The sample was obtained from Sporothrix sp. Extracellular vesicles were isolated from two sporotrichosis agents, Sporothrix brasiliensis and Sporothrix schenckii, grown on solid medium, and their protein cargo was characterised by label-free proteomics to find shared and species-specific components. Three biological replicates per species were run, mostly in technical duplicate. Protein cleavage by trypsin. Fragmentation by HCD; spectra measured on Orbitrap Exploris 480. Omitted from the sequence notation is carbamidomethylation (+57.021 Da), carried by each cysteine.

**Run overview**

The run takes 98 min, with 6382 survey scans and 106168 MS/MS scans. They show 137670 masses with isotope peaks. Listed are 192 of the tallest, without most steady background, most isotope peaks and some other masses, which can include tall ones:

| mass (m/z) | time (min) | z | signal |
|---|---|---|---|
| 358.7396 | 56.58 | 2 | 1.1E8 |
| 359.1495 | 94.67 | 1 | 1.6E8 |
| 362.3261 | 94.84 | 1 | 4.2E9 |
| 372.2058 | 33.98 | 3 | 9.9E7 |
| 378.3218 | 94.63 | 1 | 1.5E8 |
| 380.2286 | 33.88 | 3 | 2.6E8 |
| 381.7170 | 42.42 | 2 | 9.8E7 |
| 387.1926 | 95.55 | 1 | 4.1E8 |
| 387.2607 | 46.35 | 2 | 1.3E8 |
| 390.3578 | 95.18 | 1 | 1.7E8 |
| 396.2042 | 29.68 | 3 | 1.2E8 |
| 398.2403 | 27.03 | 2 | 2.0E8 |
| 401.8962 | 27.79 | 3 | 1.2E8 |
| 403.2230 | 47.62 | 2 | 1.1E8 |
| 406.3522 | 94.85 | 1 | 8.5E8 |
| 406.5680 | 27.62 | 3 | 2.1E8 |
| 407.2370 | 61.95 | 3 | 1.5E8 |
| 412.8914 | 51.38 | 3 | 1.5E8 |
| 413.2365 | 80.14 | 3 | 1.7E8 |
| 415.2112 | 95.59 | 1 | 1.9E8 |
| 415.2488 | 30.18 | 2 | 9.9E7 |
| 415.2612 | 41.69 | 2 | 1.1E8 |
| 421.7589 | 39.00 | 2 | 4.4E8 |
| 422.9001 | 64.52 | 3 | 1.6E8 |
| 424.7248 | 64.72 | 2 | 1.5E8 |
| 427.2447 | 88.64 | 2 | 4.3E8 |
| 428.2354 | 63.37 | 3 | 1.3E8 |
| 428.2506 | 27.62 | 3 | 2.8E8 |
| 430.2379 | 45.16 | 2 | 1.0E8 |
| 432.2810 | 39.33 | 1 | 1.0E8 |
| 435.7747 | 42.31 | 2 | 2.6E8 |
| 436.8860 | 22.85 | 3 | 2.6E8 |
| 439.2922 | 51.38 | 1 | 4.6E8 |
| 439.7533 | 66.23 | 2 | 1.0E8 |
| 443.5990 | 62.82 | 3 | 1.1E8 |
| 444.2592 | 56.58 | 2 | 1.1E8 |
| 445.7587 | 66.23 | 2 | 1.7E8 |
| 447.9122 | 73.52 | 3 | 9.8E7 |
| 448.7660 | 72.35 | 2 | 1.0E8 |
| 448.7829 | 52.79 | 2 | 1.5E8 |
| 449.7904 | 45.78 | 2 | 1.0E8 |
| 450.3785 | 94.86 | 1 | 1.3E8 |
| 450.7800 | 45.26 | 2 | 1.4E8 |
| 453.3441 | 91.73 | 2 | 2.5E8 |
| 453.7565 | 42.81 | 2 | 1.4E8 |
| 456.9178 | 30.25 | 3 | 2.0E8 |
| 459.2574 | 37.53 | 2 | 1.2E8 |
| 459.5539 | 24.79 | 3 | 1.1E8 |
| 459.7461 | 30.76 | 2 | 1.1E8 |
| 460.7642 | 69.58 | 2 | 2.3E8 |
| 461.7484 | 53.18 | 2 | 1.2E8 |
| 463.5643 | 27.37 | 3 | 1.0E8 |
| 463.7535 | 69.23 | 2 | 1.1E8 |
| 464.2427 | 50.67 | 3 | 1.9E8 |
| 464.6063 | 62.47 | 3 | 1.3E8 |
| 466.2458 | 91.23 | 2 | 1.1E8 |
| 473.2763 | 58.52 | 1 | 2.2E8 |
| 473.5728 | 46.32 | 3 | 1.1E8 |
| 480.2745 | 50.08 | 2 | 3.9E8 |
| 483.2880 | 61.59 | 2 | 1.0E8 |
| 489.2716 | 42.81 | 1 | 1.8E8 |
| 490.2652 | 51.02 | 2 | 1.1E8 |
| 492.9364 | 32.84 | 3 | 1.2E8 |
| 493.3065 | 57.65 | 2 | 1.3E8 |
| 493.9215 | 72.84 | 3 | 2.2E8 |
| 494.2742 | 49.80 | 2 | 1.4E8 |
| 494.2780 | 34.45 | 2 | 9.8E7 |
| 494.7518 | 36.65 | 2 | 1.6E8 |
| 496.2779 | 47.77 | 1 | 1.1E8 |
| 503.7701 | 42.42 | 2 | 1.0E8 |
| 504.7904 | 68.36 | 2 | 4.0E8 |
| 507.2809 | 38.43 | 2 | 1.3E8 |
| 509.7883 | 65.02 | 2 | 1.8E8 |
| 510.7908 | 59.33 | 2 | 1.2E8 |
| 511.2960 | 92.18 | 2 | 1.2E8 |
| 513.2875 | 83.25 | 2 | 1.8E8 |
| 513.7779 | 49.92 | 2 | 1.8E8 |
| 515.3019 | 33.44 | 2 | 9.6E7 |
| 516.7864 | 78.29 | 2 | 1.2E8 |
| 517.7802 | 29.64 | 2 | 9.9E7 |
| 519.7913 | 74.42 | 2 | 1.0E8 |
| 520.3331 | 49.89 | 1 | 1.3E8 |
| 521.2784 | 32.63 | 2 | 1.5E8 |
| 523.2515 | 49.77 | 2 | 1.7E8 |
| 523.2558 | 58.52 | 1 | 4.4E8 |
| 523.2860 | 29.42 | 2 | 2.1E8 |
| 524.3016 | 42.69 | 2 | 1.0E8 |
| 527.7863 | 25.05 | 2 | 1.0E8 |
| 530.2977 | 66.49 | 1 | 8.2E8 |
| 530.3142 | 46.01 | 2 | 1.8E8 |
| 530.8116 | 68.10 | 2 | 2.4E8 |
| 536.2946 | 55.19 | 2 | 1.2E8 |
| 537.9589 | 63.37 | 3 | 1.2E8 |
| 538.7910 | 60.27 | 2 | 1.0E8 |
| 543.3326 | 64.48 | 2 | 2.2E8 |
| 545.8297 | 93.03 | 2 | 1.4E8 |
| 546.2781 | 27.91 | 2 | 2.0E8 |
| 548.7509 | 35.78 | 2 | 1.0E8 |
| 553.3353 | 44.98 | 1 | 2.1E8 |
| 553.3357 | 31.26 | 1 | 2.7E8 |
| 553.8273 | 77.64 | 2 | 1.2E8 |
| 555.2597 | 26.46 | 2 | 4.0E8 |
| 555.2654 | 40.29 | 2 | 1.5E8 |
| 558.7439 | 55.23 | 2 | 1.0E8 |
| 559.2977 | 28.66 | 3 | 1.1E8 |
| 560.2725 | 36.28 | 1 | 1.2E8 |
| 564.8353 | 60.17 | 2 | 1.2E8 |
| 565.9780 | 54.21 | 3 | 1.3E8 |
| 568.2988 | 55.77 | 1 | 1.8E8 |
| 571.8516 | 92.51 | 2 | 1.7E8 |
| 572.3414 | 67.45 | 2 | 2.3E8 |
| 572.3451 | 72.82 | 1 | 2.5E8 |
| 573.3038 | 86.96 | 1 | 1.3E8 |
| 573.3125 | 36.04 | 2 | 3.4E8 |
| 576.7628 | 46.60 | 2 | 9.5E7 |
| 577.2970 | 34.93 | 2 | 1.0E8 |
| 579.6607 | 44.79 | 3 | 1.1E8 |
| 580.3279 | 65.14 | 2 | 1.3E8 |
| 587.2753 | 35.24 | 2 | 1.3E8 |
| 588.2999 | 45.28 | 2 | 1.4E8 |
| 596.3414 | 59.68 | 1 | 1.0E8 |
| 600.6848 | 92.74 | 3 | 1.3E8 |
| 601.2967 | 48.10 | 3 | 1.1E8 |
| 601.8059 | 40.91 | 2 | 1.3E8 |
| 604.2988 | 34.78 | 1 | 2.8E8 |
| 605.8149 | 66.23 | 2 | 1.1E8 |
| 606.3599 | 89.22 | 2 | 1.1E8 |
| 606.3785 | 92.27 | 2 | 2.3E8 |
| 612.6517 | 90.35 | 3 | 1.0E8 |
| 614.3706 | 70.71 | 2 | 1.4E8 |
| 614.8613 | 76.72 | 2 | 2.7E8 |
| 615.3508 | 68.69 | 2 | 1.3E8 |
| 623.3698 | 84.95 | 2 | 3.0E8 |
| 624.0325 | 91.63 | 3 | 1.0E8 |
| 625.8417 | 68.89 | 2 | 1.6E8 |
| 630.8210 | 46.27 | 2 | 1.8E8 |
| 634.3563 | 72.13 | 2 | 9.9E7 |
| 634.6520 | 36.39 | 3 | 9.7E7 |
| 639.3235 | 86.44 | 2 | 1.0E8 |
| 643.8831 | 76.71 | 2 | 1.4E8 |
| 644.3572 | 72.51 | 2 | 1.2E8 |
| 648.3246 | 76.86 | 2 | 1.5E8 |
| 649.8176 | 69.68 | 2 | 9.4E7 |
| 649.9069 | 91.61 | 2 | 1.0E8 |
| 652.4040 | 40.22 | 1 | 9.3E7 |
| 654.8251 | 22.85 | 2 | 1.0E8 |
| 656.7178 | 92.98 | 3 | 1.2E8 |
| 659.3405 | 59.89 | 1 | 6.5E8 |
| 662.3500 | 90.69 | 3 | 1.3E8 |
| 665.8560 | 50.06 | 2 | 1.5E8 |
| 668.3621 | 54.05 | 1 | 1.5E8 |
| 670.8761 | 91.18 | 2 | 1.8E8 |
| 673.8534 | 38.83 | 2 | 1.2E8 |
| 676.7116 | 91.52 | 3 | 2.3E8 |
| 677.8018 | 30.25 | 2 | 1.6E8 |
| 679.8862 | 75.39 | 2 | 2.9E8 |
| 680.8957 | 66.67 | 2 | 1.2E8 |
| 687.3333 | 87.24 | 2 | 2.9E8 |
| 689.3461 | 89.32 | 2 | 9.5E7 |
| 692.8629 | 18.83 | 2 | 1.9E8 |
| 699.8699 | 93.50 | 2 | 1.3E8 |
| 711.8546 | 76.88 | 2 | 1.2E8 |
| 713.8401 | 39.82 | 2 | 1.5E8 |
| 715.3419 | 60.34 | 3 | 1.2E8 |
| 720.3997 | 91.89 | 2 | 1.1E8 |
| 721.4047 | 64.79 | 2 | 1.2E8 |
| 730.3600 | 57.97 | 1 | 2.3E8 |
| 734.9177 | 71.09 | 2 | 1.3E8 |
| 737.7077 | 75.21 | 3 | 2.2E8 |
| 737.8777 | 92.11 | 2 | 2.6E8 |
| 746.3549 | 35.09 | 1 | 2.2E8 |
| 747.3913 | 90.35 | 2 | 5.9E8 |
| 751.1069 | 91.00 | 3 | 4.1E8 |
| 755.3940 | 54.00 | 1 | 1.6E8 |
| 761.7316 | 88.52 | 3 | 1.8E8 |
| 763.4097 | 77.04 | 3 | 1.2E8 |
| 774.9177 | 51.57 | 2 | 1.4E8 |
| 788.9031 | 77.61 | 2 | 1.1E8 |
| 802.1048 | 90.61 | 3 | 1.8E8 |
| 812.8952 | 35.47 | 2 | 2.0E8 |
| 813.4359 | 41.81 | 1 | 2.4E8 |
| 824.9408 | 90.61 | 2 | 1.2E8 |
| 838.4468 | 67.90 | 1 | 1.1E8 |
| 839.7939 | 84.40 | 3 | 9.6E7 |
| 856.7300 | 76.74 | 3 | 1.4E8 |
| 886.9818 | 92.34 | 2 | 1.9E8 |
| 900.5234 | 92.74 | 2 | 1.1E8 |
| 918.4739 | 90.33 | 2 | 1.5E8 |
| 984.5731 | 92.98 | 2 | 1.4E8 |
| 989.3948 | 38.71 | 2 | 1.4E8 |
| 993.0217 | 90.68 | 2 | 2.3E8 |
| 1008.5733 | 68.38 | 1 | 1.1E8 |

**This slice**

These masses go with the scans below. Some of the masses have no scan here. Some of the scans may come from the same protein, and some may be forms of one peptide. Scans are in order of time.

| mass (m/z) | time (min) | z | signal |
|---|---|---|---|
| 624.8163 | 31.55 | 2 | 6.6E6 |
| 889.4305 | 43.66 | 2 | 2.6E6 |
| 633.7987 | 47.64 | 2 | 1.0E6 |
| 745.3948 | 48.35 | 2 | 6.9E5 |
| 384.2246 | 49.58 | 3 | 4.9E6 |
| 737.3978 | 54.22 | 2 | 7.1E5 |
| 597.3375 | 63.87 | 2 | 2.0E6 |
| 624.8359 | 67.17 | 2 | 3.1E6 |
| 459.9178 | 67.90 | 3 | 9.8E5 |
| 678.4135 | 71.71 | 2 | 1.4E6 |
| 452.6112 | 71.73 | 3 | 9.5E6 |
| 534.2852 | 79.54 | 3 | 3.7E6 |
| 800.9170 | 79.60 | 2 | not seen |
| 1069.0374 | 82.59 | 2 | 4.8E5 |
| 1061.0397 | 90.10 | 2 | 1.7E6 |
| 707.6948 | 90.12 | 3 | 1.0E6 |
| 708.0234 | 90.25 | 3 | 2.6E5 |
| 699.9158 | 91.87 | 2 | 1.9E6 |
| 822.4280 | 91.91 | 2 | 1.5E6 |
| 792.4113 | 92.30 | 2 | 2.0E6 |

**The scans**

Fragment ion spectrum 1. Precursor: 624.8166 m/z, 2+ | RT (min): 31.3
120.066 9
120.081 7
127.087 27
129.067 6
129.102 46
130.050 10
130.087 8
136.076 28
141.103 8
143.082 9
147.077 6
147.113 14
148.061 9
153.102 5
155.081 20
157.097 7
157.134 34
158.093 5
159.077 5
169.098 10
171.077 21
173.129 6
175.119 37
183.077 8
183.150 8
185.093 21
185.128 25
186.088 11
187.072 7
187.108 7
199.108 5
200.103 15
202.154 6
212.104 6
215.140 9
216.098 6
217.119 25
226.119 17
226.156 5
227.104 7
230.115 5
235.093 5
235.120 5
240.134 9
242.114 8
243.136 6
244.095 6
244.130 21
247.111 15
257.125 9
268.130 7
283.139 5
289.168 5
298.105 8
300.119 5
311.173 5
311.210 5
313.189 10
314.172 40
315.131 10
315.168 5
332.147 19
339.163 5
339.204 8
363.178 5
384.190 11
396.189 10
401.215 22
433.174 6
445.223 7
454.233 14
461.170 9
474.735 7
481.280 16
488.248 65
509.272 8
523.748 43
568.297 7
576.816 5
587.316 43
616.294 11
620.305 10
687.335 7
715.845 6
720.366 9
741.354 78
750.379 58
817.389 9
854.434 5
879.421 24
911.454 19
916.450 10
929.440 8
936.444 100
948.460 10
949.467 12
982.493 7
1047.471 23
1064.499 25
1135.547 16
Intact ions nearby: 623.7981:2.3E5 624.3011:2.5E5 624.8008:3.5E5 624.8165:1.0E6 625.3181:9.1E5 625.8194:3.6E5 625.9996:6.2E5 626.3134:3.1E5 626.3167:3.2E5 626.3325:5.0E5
Sequence: LAQGEYVSPER
Certainty: almost certain, 99%
Not ruled out: none
Source protein: Medium-chain fatty acid-CoA ligase faa2 (FAA2, A0ABP0D0X0, Sporothrix eucalyptigena)
Fragment ions:
immonium Y: 136.076
a2: 157.134
y1-NH3: 158.093
y1: 175.119
b2: 185.128
internal AQG: 257.125
b3: 313.189
internal QGE: 315.131
y3-NH3: 384.190
y3: 401.215
y4: 488.248
y9-H2O(2+): 523.748
y5: 587.316
y6: 750.379
y7: 879.421
y8: 936.444
y9-NH3: 1047.471
y9: 1064.499
y10: 1135.547

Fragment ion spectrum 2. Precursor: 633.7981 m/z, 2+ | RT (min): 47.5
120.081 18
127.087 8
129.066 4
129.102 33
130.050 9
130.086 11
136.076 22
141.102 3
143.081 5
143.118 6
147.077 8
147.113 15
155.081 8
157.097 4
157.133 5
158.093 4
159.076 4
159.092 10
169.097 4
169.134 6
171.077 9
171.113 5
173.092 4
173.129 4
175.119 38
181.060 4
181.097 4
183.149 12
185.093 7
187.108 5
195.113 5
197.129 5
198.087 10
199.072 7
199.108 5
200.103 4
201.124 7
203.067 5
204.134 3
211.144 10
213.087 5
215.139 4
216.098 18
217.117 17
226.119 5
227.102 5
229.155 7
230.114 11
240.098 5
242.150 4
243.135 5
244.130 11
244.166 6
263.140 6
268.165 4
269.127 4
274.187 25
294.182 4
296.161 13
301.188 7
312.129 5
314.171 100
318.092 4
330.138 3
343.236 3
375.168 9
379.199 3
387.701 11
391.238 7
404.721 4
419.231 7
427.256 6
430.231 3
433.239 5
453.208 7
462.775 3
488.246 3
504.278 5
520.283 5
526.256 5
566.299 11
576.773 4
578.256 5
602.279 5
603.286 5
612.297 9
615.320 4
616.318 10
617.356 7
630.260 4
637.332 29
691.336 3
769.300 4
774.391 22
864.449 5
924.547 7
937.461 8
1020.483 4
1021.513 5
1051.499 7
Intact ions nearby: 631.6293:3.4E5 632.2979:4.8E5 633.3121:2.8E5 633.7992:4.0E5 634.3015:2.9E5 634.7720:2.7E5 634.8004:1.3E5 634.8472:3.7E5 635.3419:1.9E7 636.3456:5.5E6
Sequence: [Carbamyl]-ATNYHALYDR
Certainty: highly likely, 85%
Not ruled out: something else (less likely, 15%)
Source protein: Medium-chain fatty acid-CoA ligase faa2 (FAA2, A0ABP0D0X0, Sporothrix eucalyptigena)
Fragment ions:
immonium Y: 136.076
y1-NH3: 158.093
y1: 175.119
b2-H2O: 198.087
b2: 216.098
b3-H2O: 312.129
b3: 330.138
y6(2+): 387.701
y3: 453.208
y8(2+): 526.256
y4: 566.299
y9(2+): 576.773
b5: 630.260
y5: 637.332
y6: 774.391
y7: 937.461
y8: 1051.499

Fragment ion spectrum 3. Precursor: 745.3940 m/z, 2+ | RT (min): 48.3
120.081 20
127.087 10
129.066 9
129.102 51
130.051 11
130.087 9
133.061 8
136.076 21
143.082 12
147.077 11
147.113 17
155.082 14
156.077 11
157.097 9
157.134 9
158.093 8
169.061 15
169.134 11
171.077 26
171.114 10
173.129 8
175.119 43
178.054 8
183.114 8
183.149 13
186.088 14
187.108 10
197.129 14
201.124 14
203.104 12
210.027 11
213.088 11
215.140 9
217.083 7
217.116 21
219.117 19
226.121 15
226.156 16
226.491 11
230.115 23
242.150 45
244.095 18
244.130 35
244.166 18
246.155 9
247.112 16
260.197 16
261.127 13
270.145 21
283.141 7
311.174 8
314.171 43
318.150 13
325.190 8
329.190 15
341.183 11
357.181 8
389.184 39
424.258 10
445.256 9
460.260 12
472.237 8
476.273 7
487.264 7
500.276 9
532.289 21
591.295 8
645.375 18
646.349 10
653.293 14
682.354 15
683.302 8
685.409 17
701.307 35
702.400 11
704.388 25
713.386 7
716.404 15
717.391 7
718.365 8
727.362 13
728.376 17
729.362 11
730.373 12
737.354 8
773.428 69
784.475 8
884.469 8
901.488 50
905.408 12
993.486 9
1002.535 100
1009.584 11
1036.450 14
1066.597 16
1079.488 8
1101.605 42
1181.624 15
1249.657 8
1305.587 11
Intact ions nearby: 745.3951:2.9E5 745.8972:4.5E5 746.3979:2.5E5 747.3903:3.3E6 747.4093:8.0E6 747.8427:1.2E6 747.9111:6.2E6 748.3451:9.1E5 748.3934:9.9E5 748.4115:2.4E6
Sequence: AGIM[Oxidation]VTQGALSAQAR
Certainty: almost certain, 99%
Not ruled out: none
Source protein: DNA-directed RNA polymerases I, II, and III subunit RPABC1 (RPB5, A0ABP0BFV8, Sporothrix eucalyptigena)
Fragment ions:
b2: 129.066
y1-NH3: 158.093
y1: 175.119
b3: 242.150
y2: 246.155
internal GIM[Oxidation]: 318.150
b4-CH4SO: 325.190
b4: 389.184
b5-CH4SO: 424.258
y4: 445.256
y5: 532.289
y6: 645.375
y7: 716.404
y8: 773.428
y9-NH3: 884.469
y9: 901.488
y10: 1002.535
y11: 1101.605

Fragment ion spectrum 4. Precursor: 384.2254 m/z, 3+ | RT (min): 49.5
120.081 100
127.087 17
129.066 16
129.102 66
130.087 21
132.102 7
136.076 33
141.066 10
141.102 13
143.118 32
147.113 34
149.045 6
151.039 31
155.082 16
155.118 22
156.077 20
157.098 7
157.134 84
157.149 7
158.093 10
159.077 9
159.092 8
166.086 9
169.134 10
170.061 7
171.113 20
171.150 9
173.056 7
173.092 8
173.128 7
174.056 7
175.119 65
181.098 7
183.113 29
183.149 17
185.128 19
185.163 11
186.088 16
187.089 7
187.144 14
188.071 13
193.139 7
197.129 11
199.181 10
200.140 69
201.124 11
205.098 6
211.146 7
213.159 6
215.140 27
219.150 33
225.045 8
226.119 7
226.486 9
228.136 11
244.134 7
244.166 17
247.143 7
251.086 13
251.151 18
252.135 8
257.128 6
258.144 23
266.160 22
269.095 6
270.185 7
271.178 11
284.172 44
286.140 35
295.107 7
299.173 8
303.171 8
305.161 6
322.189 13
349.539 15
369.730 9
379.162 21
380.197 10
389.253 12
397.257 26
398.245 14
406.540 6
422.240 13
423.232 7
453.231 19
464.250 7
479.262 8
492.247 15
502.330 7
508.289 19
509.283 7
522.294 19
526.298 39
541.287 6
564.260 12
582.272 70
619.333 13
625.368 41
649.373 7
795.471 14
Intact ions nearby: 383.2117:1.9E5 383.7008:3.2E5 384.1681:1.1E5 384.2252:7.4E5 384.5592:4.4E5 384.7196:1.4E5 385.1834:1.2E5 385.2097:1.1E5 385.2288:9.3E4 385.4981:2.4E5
Sequence: NLGAGLVEIHK
Certainty: almost certain, 99%
Not ruled out: none
Source protein: Medium-chain fatty acid-CoA ligase faa2 (FAA2, A0ABP0D0X0, Sporothrix eucalyptigena)
Fragment ions:
y1-H2O: 129.102
y1-NH3: 130.087
y1: 147.113
a2: 200.140
b2: 228.136
y2-H2O: 266.160
y2: 284.172
y6(2+): 369.730
y3: 397.257
y7(2+): 398.245
b6-H2O: 508.289
b6: 526.298
b7: 625.368
y7: 795.471

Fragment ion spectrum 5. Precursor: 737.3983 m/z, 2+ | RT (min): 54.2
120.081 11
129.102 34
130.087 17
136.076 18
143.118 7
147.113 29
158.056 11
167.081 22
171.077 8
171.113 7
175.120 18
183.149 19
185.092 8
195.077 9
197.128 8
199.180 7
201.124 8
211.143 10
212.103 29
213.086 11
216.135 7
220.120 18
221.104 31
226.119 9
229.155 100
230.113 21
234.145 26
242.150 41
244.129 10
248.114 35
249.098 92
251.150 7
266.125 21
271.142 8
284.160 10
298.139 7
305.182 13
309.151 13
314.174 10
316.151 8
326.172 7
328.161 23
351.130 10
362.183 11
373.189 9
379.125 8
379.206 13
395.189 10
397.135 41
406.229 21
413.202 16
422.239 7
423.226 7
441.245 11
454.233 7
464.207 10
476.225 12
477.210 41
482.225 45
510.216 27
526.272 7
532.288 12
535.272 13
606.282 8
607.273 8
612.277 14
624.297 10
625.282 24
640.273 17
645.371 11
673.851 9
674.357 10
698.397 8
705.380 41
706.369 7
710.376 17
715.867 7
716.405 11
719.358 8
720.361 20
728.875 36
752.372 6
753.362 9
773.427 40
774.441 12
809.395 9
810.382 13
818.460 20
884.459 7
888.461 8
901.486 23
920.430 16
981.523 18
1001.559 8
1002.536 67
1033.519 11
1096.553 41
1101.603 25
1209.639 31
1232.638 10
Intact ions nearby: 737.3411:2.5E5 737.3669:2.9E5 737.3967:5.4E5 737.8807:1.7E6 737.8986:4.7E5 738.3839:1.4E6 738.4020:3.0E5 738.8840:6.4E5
Relative to scan 3, this peptide measures about 15.99 Da lighter. Recurring here: scan 3's y1, y5, y6, y7, y8, y9, y10 and y11. Moved by the same mass: scan 3's b4 to 373.189.
Sequence: AGIMVTQGALSAQAR
Certainty: almost certain, 99%
Not ruled out: none
Source protein: DNA-directed RNA polymerases I, II, and III subunit RPABC1 (RPB5, A0ABP0BFV8, Sporothrix eucalyptigena)
Fragment ions:
y1: 175.120
b3: 242.150
b4: 373.189
y5: 532.288
y6: 645.371
y7-H2O: 698.397
y7: 716.405
precursor-NH3(2+): 728.875
y8: 773.427
y9-NH3: 884.459
y9: 901.486
y10: 1002.536
y11: 1101.603
y12: 1232.638

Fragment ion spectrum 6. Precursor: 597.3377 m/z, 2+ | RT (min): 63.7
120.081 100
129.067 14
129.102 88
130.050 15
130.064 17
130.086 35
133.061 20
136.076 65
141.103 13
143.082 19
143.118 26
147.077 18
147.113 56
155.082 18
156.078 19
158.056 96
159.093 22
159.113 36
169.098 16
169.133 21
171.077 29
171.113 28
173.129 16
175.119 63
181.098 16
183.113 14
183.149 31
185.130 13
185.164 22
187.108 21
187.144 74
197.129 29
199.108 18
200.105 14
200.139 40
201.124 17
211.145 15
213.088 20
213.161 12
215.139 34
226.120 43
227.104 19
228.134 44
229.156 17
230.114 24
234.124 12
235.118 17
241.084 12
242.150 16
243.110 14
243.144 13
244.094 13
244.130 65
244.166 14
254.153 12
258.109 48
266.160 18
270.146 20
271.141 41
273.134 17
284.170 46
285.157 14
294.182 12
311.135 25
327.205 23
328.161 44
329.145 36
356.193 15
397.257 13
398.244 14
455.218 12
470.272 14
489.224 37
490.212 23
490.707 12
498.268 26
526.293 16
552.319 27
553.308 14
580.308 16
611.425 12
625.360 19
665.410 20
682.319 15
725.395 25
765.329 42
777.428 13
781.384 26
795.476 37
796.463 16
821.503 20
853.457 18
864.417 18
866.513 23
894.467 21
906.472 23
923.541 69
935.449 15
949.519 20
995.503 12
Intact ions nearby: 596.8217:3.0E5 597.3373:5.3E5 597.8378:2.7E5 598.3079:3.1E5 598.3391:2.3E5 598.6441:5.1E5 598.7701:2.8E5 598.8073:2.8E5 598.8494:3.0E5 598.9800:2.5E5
Compared with scan 4, the neutral mass is about 43.01 Da heavier. Recurring here: scan 4's y1, y2, y3, y7 and y7(2+). Shifted by that mass: that scan's b2 to 271.141.
Sequence: [Carbamyl]-NLGAGLVEIHK
Certainty: highly likely, 85%
Not ruled out: something else (less likely, 15%)
Source protein: Medium-chain fatty acid-CoA ligase faa2 (FAA2, A0ABP0D0X0, Sporothrix eucalyptigena)
Fragment ions:
y1-H2O: 129.102
y1-NH3: 130.086
y1: 147.113
b1: 158.056
internal LGA: 242.150
a2: 243.144
y2-H2O: 266.160
b2: 271.141
y2: 284.170
b3-NH3: 311.135
b3: 328.161
y3: 397.257
y7(2+): 398.244
y4: 526.293
y5: 625.360
y7: 795.476
y8: 866.513
y9: 923.541

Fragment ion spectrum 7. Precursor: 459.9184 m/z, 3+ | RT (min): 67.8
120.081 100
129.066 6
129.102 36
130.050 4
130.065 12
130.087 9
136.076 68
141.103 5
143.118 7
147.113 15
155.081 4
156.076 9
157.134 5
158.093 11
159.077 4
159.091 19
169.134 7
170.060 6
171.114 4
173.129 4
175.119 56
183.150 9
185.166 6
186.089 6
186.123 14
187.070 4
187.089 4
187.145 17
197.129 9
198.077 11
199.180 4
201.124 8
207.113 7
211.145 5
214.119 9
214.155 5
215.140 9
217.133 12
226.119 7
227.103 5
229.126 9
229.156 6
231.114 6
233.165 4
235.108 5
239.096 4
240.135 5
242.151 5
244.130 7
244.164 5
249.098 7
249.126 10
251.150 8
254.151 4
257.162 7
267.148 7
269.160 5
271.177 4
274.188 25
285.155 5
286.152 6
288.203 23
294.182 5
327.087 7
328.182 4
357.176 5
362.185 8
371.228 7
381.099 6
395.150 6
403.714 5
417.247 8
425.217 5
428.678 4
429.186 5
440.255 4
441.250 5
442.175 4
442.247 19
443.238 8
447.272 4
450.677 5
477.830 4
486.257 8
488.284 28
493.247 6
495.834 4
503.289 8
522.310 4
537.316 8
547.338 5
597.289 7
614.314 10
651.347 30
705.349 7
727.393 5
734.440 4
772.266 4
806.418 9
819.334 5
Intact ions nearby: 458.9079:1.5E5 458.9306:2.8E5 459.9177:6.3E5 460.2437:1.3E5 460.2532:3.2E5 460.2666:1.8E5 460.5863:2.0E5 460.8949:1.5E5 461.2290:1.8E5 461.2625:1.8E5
Sequence: KELDQLYAELR
Certainty: more likely than not, 70%
Not ruled out: KEIDQLYAELR (less likely, 30%)
Source protein: Medium-chain fatty acid-CoA ligase faa2 (FAA2, A0ABP0D0X0, Sporothrix eucalyptigena)
Fragment ions (best match):
immonium Y: 136.076
y1-NH3: 158.093
y1: 175.119
b2-H2O: 240.135
y2-NH3: 271.177
y2: 288.203
internal LDQ: 357.176
b3: 371.228
y3: 417.247
b4: 486.257
y4: 488.284
b5-NH3: 597.289
b5: 614.314
y5: 651.347
b6: 727.393

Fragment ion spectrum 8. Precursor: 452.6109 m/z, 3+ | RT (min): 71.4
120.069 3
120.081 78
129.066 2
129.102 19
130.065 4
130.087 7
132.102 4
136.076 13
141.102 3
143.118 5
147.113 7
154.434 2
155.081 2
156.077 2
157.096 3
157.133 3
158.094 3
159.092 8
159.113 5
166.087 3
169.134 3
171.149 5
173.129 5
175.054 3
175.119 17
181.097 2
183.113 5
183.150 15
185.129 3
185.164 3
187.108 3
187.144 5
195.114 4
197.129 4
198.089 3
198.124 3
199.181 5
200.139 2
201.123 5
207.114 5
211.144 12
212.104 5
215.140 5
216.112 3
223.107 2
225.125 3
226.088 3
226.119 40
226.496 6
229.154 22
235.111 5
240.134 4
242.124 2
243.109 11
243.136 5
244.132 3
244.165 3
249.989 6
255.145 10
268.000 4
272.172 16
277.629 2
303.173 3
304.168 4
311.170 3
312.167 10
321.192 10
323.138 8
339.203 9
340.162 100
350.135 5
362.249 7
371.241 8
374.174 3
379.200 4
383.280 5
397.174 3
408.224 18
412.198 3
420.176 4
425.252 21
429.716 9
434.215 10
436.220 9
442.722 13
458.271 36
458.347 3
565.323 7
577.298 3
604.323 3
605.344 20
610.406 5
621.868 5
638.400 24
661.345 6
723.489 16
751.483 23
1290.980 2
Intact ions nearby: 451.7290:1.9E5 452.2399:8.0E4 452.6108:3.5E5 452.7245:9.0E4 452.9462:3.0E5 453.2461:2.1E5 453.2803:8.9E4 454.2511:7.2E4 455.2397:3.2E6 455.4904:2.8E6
Sequence: ILRPTGLFSVPR
Certainty: almost certain, 99%
Not ruled out: none
Source protein: Medium-chain fatty acid-CoA ligase faa2 (FAA2, A0ABP0D0X0, Sporothrix eucalyptigena)
Fragment ions:
immonium F: 120.081
y1-NH3: 158.094
y1: 175.119
a2: 199.181
y2-NH3: 255.145
y2: 272.172
y5(2+): 303.173
y3: 371.241
b3: 383.280
y4: 458.271
y10(2+): 565.323
y5: 605.344
a6: 610.406
y11(2+): 621.868
b6: 638.400
a7: 723.489
b7: 751.483

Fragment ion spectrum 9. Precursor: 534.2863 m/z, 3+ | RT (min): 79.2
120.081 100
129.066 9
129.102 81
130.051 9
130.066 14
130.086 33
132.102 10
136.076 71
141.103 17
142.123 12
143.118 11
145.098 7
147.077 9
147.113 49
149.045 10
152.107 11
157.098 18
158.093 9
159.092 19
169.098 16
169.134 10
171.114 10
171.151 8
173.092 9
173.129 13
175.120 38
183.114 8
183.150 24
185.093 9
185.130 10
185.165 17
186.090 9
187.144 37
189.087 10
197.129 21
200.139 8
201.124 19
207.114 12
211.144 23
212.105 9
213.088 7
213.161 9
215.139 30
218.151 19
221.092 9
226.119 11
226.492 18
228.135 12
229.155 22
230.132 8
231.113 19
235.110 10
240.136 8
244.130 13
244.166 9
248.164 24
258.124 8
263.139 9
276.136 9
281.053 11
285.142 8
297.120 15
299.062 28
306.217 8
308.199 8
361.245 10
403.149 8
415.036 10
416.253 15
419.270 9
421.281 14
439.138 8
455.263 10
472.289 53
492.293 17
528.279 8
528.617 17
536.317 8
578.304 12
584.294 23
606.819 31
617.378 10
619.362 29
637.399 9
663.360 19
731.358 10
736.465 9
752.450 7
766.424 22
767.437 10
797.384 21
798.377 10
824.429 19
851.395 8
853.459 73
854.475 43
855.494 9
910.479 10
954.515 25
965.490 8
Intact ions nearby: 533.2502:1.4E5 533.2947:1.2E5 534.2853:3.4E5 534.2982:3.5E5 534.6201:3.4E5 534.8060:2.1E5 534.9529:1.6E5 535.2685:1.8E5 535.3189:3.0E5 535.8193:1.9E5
Sequence: QFLGWRPWNPATK
Certainty: almost certain, 98%
Not ruled out: none
Source protein: Medium-chain fatty acid-CoA ligase faa2 (FAA2, A0ABP0D0X0, Sporothrix eucalyptigena)
Fragment ions:
immonium F: 120.081
y1-H2O: 129.102
y1-NH3: 130.086
y1: 147.113
immonium W: 159.092
y2: 248.164
b2-H2O: 258.124
b2: 276.136
y4: 416.253
precursor-H2O(3+): 528.279
precursor-NH3(3+): 528.617
y9(2+): 578.304
b9-H2O(2+): 584.294
y10(2+): 606.819
y11(2+): 663.360

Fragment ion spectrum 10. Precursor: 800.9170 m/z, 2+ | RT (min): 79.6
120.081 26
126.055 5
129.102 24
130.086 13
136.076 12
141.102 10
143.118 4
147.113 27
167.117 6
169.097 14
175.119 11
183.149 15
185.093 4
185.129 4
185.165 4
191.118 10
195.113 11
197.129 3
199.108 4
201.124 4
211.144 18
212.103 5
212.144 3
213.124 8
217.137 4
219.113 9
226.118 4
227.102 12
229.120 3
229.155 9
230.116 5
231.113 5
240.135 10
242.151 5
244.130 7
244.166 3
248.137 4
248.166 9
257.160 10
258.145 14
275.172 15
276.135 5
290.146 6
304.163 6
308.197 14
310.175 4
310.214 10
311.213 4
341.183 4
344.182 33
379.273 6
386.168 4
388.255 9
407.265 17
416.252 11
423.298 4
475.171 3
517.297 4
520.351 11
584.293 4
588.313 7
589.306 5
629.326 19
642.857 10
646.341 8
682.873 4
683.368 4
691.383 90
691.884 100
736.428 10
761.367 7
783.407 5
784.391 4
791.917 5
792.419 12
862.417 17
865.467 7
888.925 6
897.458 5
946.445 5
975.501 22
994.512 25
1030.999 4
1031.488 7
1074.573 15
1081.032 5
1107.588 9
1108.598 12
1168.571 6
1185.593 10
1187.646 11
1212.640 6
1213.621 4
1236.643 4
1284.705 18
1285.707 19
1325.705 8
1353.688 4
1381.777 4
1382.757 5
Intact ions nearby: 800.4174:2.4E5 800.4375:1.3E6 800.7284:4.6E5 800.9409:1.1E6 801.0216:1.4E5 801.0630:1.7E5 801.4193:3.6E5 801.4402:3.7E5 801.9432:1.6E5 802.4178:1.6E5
Sequence: QFLGWRPWNPATK
Certainty: about even, 40%
Not ruled out: something else (about even, 60%)
Source protein: Medium-chain fatty acid-CoA ligase faa2 (FAA2, A0ABP0D0X0, Sporothrix eucalyptigena), if the peptide is right
Fragment ions:
immonium F: 120.081
y1-H2O: 129.102
y1-NH3: 130.086
y1: 147.113
a2: 248.137
b2: 276.135
y4: 416.252
b9-H2O(2+): 584.293
precursor-H2O(2+): 791.917
precursor-NH3(2+): 792.419
b9-NH3: 1168.571
b9: 1185.593
y10: 1212.640
y11: 1325.705
b11: 1353.688

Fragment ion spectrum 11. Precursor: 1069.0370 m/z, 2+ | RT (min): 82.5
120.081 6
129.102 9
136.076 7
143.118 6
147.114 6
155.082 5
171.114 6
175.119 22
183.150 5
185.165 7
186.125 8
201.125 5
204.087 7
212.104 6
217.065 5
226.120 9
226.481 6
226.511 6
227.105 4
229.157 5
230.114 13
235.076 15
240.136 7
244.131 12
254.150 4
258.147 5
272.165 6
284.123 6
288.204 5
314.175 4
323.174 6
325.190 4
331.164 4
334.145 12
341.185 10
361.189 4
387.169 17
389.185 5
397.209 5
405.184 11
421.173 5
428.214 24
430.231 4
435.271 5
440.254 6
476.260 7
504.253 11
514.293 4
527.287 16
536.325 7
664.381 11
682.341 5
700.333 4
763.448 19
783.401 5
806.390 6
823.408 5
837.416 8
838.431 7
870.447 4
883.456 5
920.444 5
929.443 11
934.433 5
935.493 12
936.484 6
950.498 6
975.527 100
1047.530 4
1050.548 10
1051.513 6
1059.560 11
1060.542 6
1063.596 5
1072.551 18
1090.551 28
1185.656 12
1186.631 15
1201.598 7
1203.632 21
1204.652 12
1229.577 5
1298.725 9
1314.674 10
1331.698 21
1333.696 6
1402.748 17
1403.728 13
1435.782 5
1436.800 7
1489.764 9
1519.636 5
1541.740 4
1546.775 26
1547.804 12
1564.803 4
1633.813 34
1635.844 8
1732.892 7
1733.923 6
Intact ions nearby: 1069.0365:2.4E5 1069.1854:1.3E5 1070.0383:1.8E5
Sequence: AVSM[Oxidation]VSGSAQLDPDVQTFLR
Certainty: almost certain, 99%
Not ruled out: none
Source protein: Medium-chain fatty acid-CoA ligase faa2 (FAA2, A0ABP0D0X0, Sporothrix eucalyptigena)
Fragment ions:
immonium F: 120.081
a2: 143.118
b2: 171.114
y1: 175.119
internal QT-H2O: 212.104
internal SM[Oxidation]-H2O: 217.065
internal VSG-H2O: 226.120
internal QT: 230.114
internal SM[Oxidation]: 235.076
b3-H2O: 240.136
internal VSG: 244.131
b3: 258.147
y2: 288.204
internal VSGS: 331.164
internal VSM[Oxidation]: 334.145
b4-CH4SO: 341.185
b4-H2O: 387.169
b4: 405.184
internal SM[Oxidation]VS: 421.173
internal AQLD: 428.214
y3: 435.271
b5-CH4SO: 440.254
b5: 504.253
b6-CH4SO: 527.287
y4: 536.325
y5: 664.381
y6: 763.448
b10: 934.433
y8: 975.527
b11: 1047.530
y9-H2O: 1072.551
y9: 1090.551
y10-NH3: 1186.631
y10: 1203.632
y11-NH3: 1314.674
y11: 1331.698
y12: 1402.748
y13: 1489.764
y14: 1546.775
y15: 1633.813
y16: 1732.892

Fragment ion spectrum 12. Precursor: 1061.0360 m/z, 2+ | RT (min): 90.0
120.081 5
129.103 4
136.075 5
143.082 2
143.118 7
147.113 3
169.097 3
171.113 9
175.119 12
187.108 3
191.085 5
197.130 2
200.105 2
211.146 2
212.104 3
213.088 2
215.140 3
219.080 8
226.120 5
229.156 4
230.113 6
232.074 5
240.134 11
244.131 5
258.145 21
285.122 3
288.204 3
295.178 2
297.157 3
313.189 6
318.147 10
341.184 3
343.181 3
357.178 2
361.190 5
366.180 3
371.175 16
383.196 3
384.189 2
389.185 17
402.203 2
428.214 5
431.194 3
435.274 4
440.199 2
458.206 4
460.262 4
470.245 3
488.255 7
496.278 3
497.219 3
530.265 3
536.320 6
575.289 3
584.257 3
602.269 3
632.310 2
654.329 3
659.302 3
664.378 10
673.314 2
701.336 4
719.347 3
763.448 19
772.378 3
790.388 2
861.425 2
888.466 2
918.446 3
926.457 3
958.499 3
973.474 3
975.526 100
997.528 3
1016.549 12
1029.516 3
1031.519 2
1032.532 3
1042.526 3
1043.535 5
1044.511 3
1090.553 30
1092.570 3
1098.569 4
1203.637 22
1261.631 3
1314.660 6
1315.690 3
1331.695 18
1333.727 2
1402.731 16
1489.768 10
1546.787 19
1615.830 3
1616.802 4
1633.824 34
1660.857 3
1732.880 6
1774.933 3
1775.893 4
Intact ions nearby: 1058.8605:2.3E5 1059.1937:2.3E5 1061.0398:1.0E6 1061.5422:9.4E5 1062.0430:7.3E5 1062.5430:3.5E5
Against scan 11, this peptide measures about 16.00 Da lighter. Shared peaks include scan 11's y9, y10, y11, y12, y13, y14, y15 and y16. Shifted by that mass: scan 11's b4 to 389.185, b5 to 488.255, b11 to 1031.519.
Sequence: AVSMVSGSAQLDPDVQTFLR
Certainty: almost certain, 99%
Not ruled out: none
Source protein: Medium-chain fatty acid-CoA ligase faa2 (FAA2, A0ABP0D0X0, Sporothrix eucalyptigena)
Fragment ions:
immonium F: 120.081
a2: 143.118
internal VS-H2O: 169.097
b2: 171.113
y1: 175.119
internal VS: 187.108
internal SM-CO: 191.085
internal AQ: 200.105
internal QT-H2O: 212.104
internal DP: 213.088
internal SM: 219.080
internal VSG-H2O: 226.120
internal QT: 230.113
b3-H2O: 240.134
internal VSG: 244.131
b3: 258.145
y2: 288.204
internal AQL: 313.189
internal VSM: 318.147
internal QLD: 357.178
a4: 361.190
b4-H2O: 371.175
b4: 389.185
internal AQLD: 428.214
y3: 435.274
a5: 460.262
b5-H2O: 470.245
b5: 488.255
y4: 536.320
b6: 575.289
b7: 632.310
y5: 664.378
b8-H2O: 701.336
b8: 719.347
y6: 763.448
y8-NH3: 958.499
y8: 975.526
b11: 1031.519
y9: 1090.553
y10: 1203.637
y11-NH3: 1314.660
y11: 1331.695
y12: 1402.731
y13: 1489.768
y14: 1546.787
y15-NH3: 1616.802
y15: 1633.824
y16: 1732.880

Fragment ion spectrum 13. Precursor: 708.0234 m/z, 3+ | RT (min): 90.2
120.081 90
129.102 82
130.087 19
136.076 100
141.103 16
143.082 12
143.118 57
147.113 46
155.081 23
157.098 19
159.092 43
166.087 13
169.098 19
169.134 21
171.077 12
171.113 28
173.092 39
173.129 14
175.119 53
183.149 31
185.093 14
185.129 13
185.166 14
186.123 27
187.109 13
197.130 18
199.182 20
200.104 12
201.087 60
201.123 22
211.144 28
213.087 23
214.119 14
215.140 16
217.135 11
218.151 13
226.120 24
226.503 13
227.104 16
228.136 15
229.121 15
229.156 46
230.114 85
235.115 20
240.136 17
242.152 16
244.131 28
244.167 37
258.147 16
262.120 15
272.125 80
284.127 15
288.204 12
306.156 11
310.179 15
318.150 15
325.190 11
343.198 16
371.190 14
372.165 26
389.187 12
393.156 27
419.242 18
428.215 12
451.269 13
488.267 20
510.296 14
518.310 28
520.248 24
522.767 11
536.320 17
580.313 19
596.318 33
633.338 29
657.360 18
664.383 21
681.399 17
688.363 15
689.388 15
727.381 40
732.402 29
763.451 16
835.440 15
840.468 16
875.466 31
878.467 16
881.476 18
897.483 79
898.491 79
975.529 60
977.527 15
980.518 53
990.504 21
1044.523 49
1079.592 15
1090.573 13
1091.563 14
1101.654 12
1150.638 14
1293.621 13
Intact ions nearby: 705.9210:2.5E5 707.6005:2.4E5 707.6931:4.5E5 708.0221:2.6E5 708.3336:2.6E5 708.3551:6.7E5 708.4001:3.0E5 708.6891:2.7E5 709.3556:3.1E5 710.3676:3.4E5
Compared with scan 12, the neutral mass is about 0.99 Da heavier. Shared peaks include that scan's b4, y1, y2, y4, y5, y6, y8 and y9.
Sequence: AVSMVSGSAQ[Deamidated]LDPDVQTFLR
Certainty: more likely than not, 80%
Not ruled out: AVSMVSGSAQLDPDVQTFLR selected as M+1 (less likely, 10%)
Source protein: Medium-chain fatty acid-CoA ligase faa2 (FAA2, A0ABP0D0X0, Sporothrix eucalyptigena)
Fragment ions (best match):
immonium F: 120.081
a2: 143.118
b2: 171.113
y1: 175.119
b3-H2O: 240.136
b3: 258.147
y2: 288.204
b4: 389.187
y8(2+): 488.267
y4-H2O: 518.310
y4: 536.320
y5: 664.383
y6: 763.451
y7: 878.467
y8: 975.529
y9: 1090.573

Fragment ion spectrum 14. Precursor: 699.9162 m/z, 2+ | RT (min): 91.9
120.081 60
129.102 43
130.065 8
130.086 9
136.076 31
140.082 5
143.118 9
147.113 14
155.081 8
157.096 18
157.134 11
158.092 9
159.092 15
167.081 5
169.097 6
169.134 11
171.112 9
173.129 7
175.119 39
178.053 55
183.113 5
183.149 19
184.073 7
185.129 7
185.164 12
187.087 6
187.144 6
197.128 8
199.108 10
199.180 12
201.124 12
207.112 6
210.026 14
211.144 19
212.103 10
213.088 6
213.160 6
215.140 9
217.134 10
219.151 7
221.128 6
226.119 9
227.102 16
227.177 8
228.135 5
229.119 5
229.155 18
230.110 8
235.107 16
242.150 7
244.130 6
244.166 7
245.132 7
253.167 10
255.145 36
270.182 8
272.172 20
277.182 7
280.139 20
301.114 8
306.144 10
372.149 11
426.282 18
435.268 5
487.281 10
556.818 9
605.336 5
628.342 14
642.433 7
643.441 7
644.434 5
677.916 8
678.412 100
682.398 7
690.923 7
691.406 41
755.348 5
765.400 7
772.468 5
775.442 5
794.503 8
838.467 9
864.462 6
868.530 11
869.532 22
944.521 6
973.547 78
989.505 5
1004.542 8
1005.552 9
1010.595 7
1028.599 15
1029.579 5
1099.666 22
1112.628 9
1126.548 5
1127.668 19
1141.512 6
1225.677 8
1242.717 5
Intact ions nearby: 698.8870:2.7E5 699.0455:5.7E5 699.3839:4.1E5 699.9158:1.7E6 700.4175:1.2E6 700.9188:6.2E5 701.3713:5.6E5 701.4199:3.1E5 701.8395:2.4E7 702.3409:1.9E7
Relative to scan 8, the neutral mass is about 43.01 Da heavier. Shared peaks include that scan's y1, y2 and y5. Shifted by that mass: that scan's b3 to 426.282, b7 to 794.503.
Sequence: [Carbamyl]-ILRPTGLFSVPR
Certainty: highly likely, 85%
Not ruled out: something else (less likely, 15%)
Source protein: Medium-chain fatty acid-CoA ligase faa2 (FAA2, A0ABP0D0X0, Sporothrix eucalyptigena)
Fragment ions:
immonium F: 120.081
a1: 129.102
b1: 157.096
y1-NH3: 158.092
y1: 175.119
y2-NH3: 255.145
b2: 270.182
y2: 272.172
b3: 426.282
y9(2+): 487.281
y10-NH3(2+): 556.818
y5: 605.336
precursor-H2O(2+): 690.923
precursor-NH3(2+): 691.406
y7: 775.442
b7: 794.503
y9: 973.547
b9-H2O: 1010.595
b9: 1028.599
a10: 1099.666
y10-NH3: 1112.628
b10: 1127.668
y11: 1242.717

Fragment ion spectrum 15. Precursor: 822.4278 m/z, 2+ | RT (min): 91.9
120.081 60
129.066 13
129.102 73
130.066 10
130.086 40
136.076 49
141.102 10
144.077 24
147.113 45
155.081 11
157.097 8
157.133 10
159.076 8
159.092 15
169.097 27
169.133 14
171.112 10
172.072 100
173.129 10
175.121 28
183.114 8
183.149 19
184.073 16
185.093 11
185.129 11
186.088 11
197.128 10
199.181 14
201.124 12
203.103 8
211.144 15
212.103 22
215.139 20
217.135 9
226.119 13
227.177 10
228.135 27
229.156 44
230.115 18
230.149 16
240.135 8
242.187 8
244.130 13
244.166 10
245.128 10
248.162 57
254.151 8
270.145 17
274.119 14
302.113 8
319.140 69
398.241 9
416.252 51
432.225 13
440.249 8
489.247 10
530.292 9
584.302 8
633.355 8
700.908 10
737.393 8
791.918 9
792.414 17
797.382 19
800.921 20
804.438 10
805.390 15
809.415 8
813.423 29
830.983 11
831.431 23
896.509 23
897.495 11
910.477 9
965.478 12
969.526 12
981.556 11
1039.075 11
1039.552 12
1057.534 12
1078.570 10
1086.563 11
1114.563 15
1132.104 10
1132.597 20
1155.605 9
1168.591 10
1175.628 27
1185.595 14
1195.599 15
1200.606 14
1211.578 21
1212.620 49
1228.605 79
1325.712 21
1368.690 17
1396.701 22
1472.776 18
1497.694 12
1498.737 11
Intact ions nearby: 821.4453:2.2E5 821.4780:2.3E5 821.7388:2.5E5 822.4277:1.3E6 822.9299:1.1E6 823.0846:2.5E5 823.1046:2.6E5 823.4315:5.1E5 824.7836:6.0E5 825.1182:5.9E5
Against scan 9, this peptide measures about 43.00 Da heavier. The peaks in common include that scan's y1, y2 and y4. Moved by the same mass: that scan's b2 to 319.140.
Sequence: [Carbamyl]-QFLGWRPWNPATK
Certainty: highly likely, 90%
Not ruled out: none
Source protein: Medium-chain fatty acid-CoA ligase faa2 (FAA2, A0ABP0D0X0, Sporothrix eucalyptigena)
Fragment ions:
immonium F: 120.081
y1-H2O: 129.102
y1-NH3: 130.086
internal PA-CO: 141.102
a1: 144.077
y1: 147.113
immonium W: 159.092
internal PA: 169.097
internal LG: 171.112
b1: 172.072
internal NP: 212.103
y2-H2O: 230.149
y2: 248.162
internal PAT: 270.145
b2-NH3: 302.113
b2: 319.140
y4-H2O: 398.241
y4: 416.252
b3: 432.225
b4: 489.247
y5: 530.292
y7: 813.423
b6: 831.431
b7-H2O: 910.477
y8: 969.526
a8: 1086.563
b8: 1114.563
y9: 1155.605
y10-NH3: 1195.599
a9: 1200.606
b9-NH3: 1211.578
y10: 1212.620
b9: 1228.605
y11: 1325.712
a11: 1368.690
b11: 1396.701
y12: 1472.776

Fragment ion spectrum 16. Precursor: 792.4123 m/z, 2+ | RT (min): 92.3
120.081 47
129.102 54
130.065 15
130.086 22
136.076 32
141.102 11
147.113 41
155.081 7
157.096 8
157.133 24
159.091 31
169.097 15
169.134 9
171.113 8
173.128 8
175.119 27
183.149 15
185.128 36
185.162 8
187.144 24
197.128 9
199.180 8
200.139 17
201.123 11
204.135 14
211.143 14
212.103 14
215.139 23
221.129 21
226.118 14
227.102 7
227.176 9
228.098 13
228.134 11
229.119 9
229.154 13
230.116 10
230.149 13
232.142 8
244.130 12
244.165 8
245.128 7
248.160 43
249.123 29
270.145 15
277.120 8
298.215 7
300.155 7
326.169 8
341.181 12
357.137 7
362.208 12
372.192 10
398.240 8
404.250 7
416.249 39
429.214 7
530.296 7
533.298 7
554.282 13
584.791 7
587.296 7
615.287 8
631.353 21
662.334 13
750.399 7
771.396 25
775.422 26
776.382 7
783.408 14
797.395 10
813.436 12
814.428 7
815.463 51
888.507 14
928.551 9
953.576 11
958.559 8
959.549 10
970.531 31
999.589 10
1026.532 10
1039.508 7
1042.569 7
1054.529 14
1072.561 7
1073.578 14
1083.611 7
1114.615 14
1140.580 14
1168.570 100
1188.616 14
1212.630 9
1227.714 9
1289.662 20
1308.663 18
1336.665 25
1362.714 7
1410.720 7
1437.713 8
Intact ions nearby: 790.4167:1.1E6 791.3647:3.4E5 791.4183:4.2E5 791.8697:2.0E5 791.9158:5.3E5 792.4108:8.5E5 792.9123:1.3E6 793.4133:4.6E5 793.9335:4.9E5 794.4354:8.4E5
Compared with scan 9, the neutral mass is about 17.03 Da lighter. Shared peaks include scan 9's y1, y2 and y4.
Sequence: [Gln->pyro-Glu]-QFLGWRPWNPATK
Certainty: almost certain, 99%
Not ruled out: none
Source protein: Medium-chain fatty acid-CoA ligase faa2 (FAA2, A0ABP0D0X0, Sporothrix eucalyptigena)
Fragment ions:
immonium F: 120.081
y1-H2O: 129.102
y1-NH3: 130.086
y1: 147.113
immonium W: 159.091
y2-H2O: 230.149
y2: 248.160
internal PAT: 270.145
b3: 372.192
y4-H2O: 398.240
y4: 416.249
b4: 429.214
y5: 530.296
internal RPWN: 554.282
b9(2+): 584.791
a5: 587.296
b5: 615.287
b6: 771.396
precursor-H2O(2+): 783.408
y7: 813.436
a8: 1026.532
b8: 1054.529
a9: 1140.580
b9: 1168.570
y10: 1212.630
a11: 1308.663
b11: 1336.665
b12: 1437.713

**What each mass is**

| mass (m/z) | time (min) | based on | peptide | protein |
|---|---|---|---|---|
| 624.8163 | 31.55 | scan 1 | LAQGEYVSPER | FAA2 |
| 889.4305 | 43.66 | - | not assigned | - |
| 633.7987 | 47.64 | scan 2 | [Carbamyl]-ATNYHALYDR | FAA2 |
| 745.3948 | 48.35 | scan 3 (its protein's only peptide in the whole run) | AGIM[Oxidation]VTQGALSAQAR | RPB5 (rests on one peptide) |
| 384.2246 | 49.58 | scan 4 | NLGAGLVEIHK | FAA2 |
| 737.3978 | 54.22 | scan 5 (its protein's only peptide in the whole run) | AGIMVTQGALSAQAR | RPB5 (rests on one peptide) |
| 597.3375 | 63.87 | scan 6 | [Carbamyl]-NLGAGLVEIHK | FAA2 |
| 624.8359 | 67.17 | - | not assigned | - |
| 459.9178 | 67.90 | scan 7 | KELDQLYAELR (I or L uncertain) | FAA2 |
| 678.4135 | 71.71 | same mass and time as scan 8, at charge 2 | ILRPTGLFSVPR | FAA2 |
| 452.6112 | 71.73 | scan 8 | ILRPTGLFSVPR | FAA2 |
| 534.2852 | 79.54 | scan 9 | QFLGWRPWNPATK | FAA2 |
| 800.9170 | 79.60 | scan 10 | QFLGWRPWNPATK (only a guess) | FAA2, if the peptide is right |
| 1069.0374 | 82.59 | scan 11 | AVSM[Oxidation]VSGSAQLDPDVQTFLR | FAA2 |
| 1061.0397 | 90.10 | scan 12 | AVSMVSGSAQLDPDVQTFLR | FAA2 |
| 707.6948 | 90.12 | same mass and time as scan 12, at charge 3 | AVSMVSGSAQLDPDVQTFLR | FAA2 |
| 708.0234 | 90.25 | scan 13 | AVSMVSGSAQ[Deamidated]LDPDVQTFLR (uncertain) | FAA2 |
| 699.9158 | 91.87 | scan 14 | [Carbamyl]-ILRPTGLFSVPR | FAA2 |
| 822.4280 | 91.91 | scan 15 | [Carbamyl]-QFLGWRPWNPATK | FAA2 |
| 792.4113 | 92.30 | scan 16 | [Gln->pyro-Glu]-QFLGWRPWNPATK | FAA2 |

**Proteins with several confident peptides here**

- Scans 1, 2, 4, 6, 7, 8, 9, 11, 12, 13, 14, 15 and 16: 7 peptides of Medium-chain fatty acid-CoA ligase faa2 (FAA2, A0ABP0D0X0, Sporothrix eucalyptigena). These scans cover residues 75-87, 107-117, 338-349, 391-400, 415-434, 552-562 and 688-698 of its 707 residues. Scan 10 may belong here too.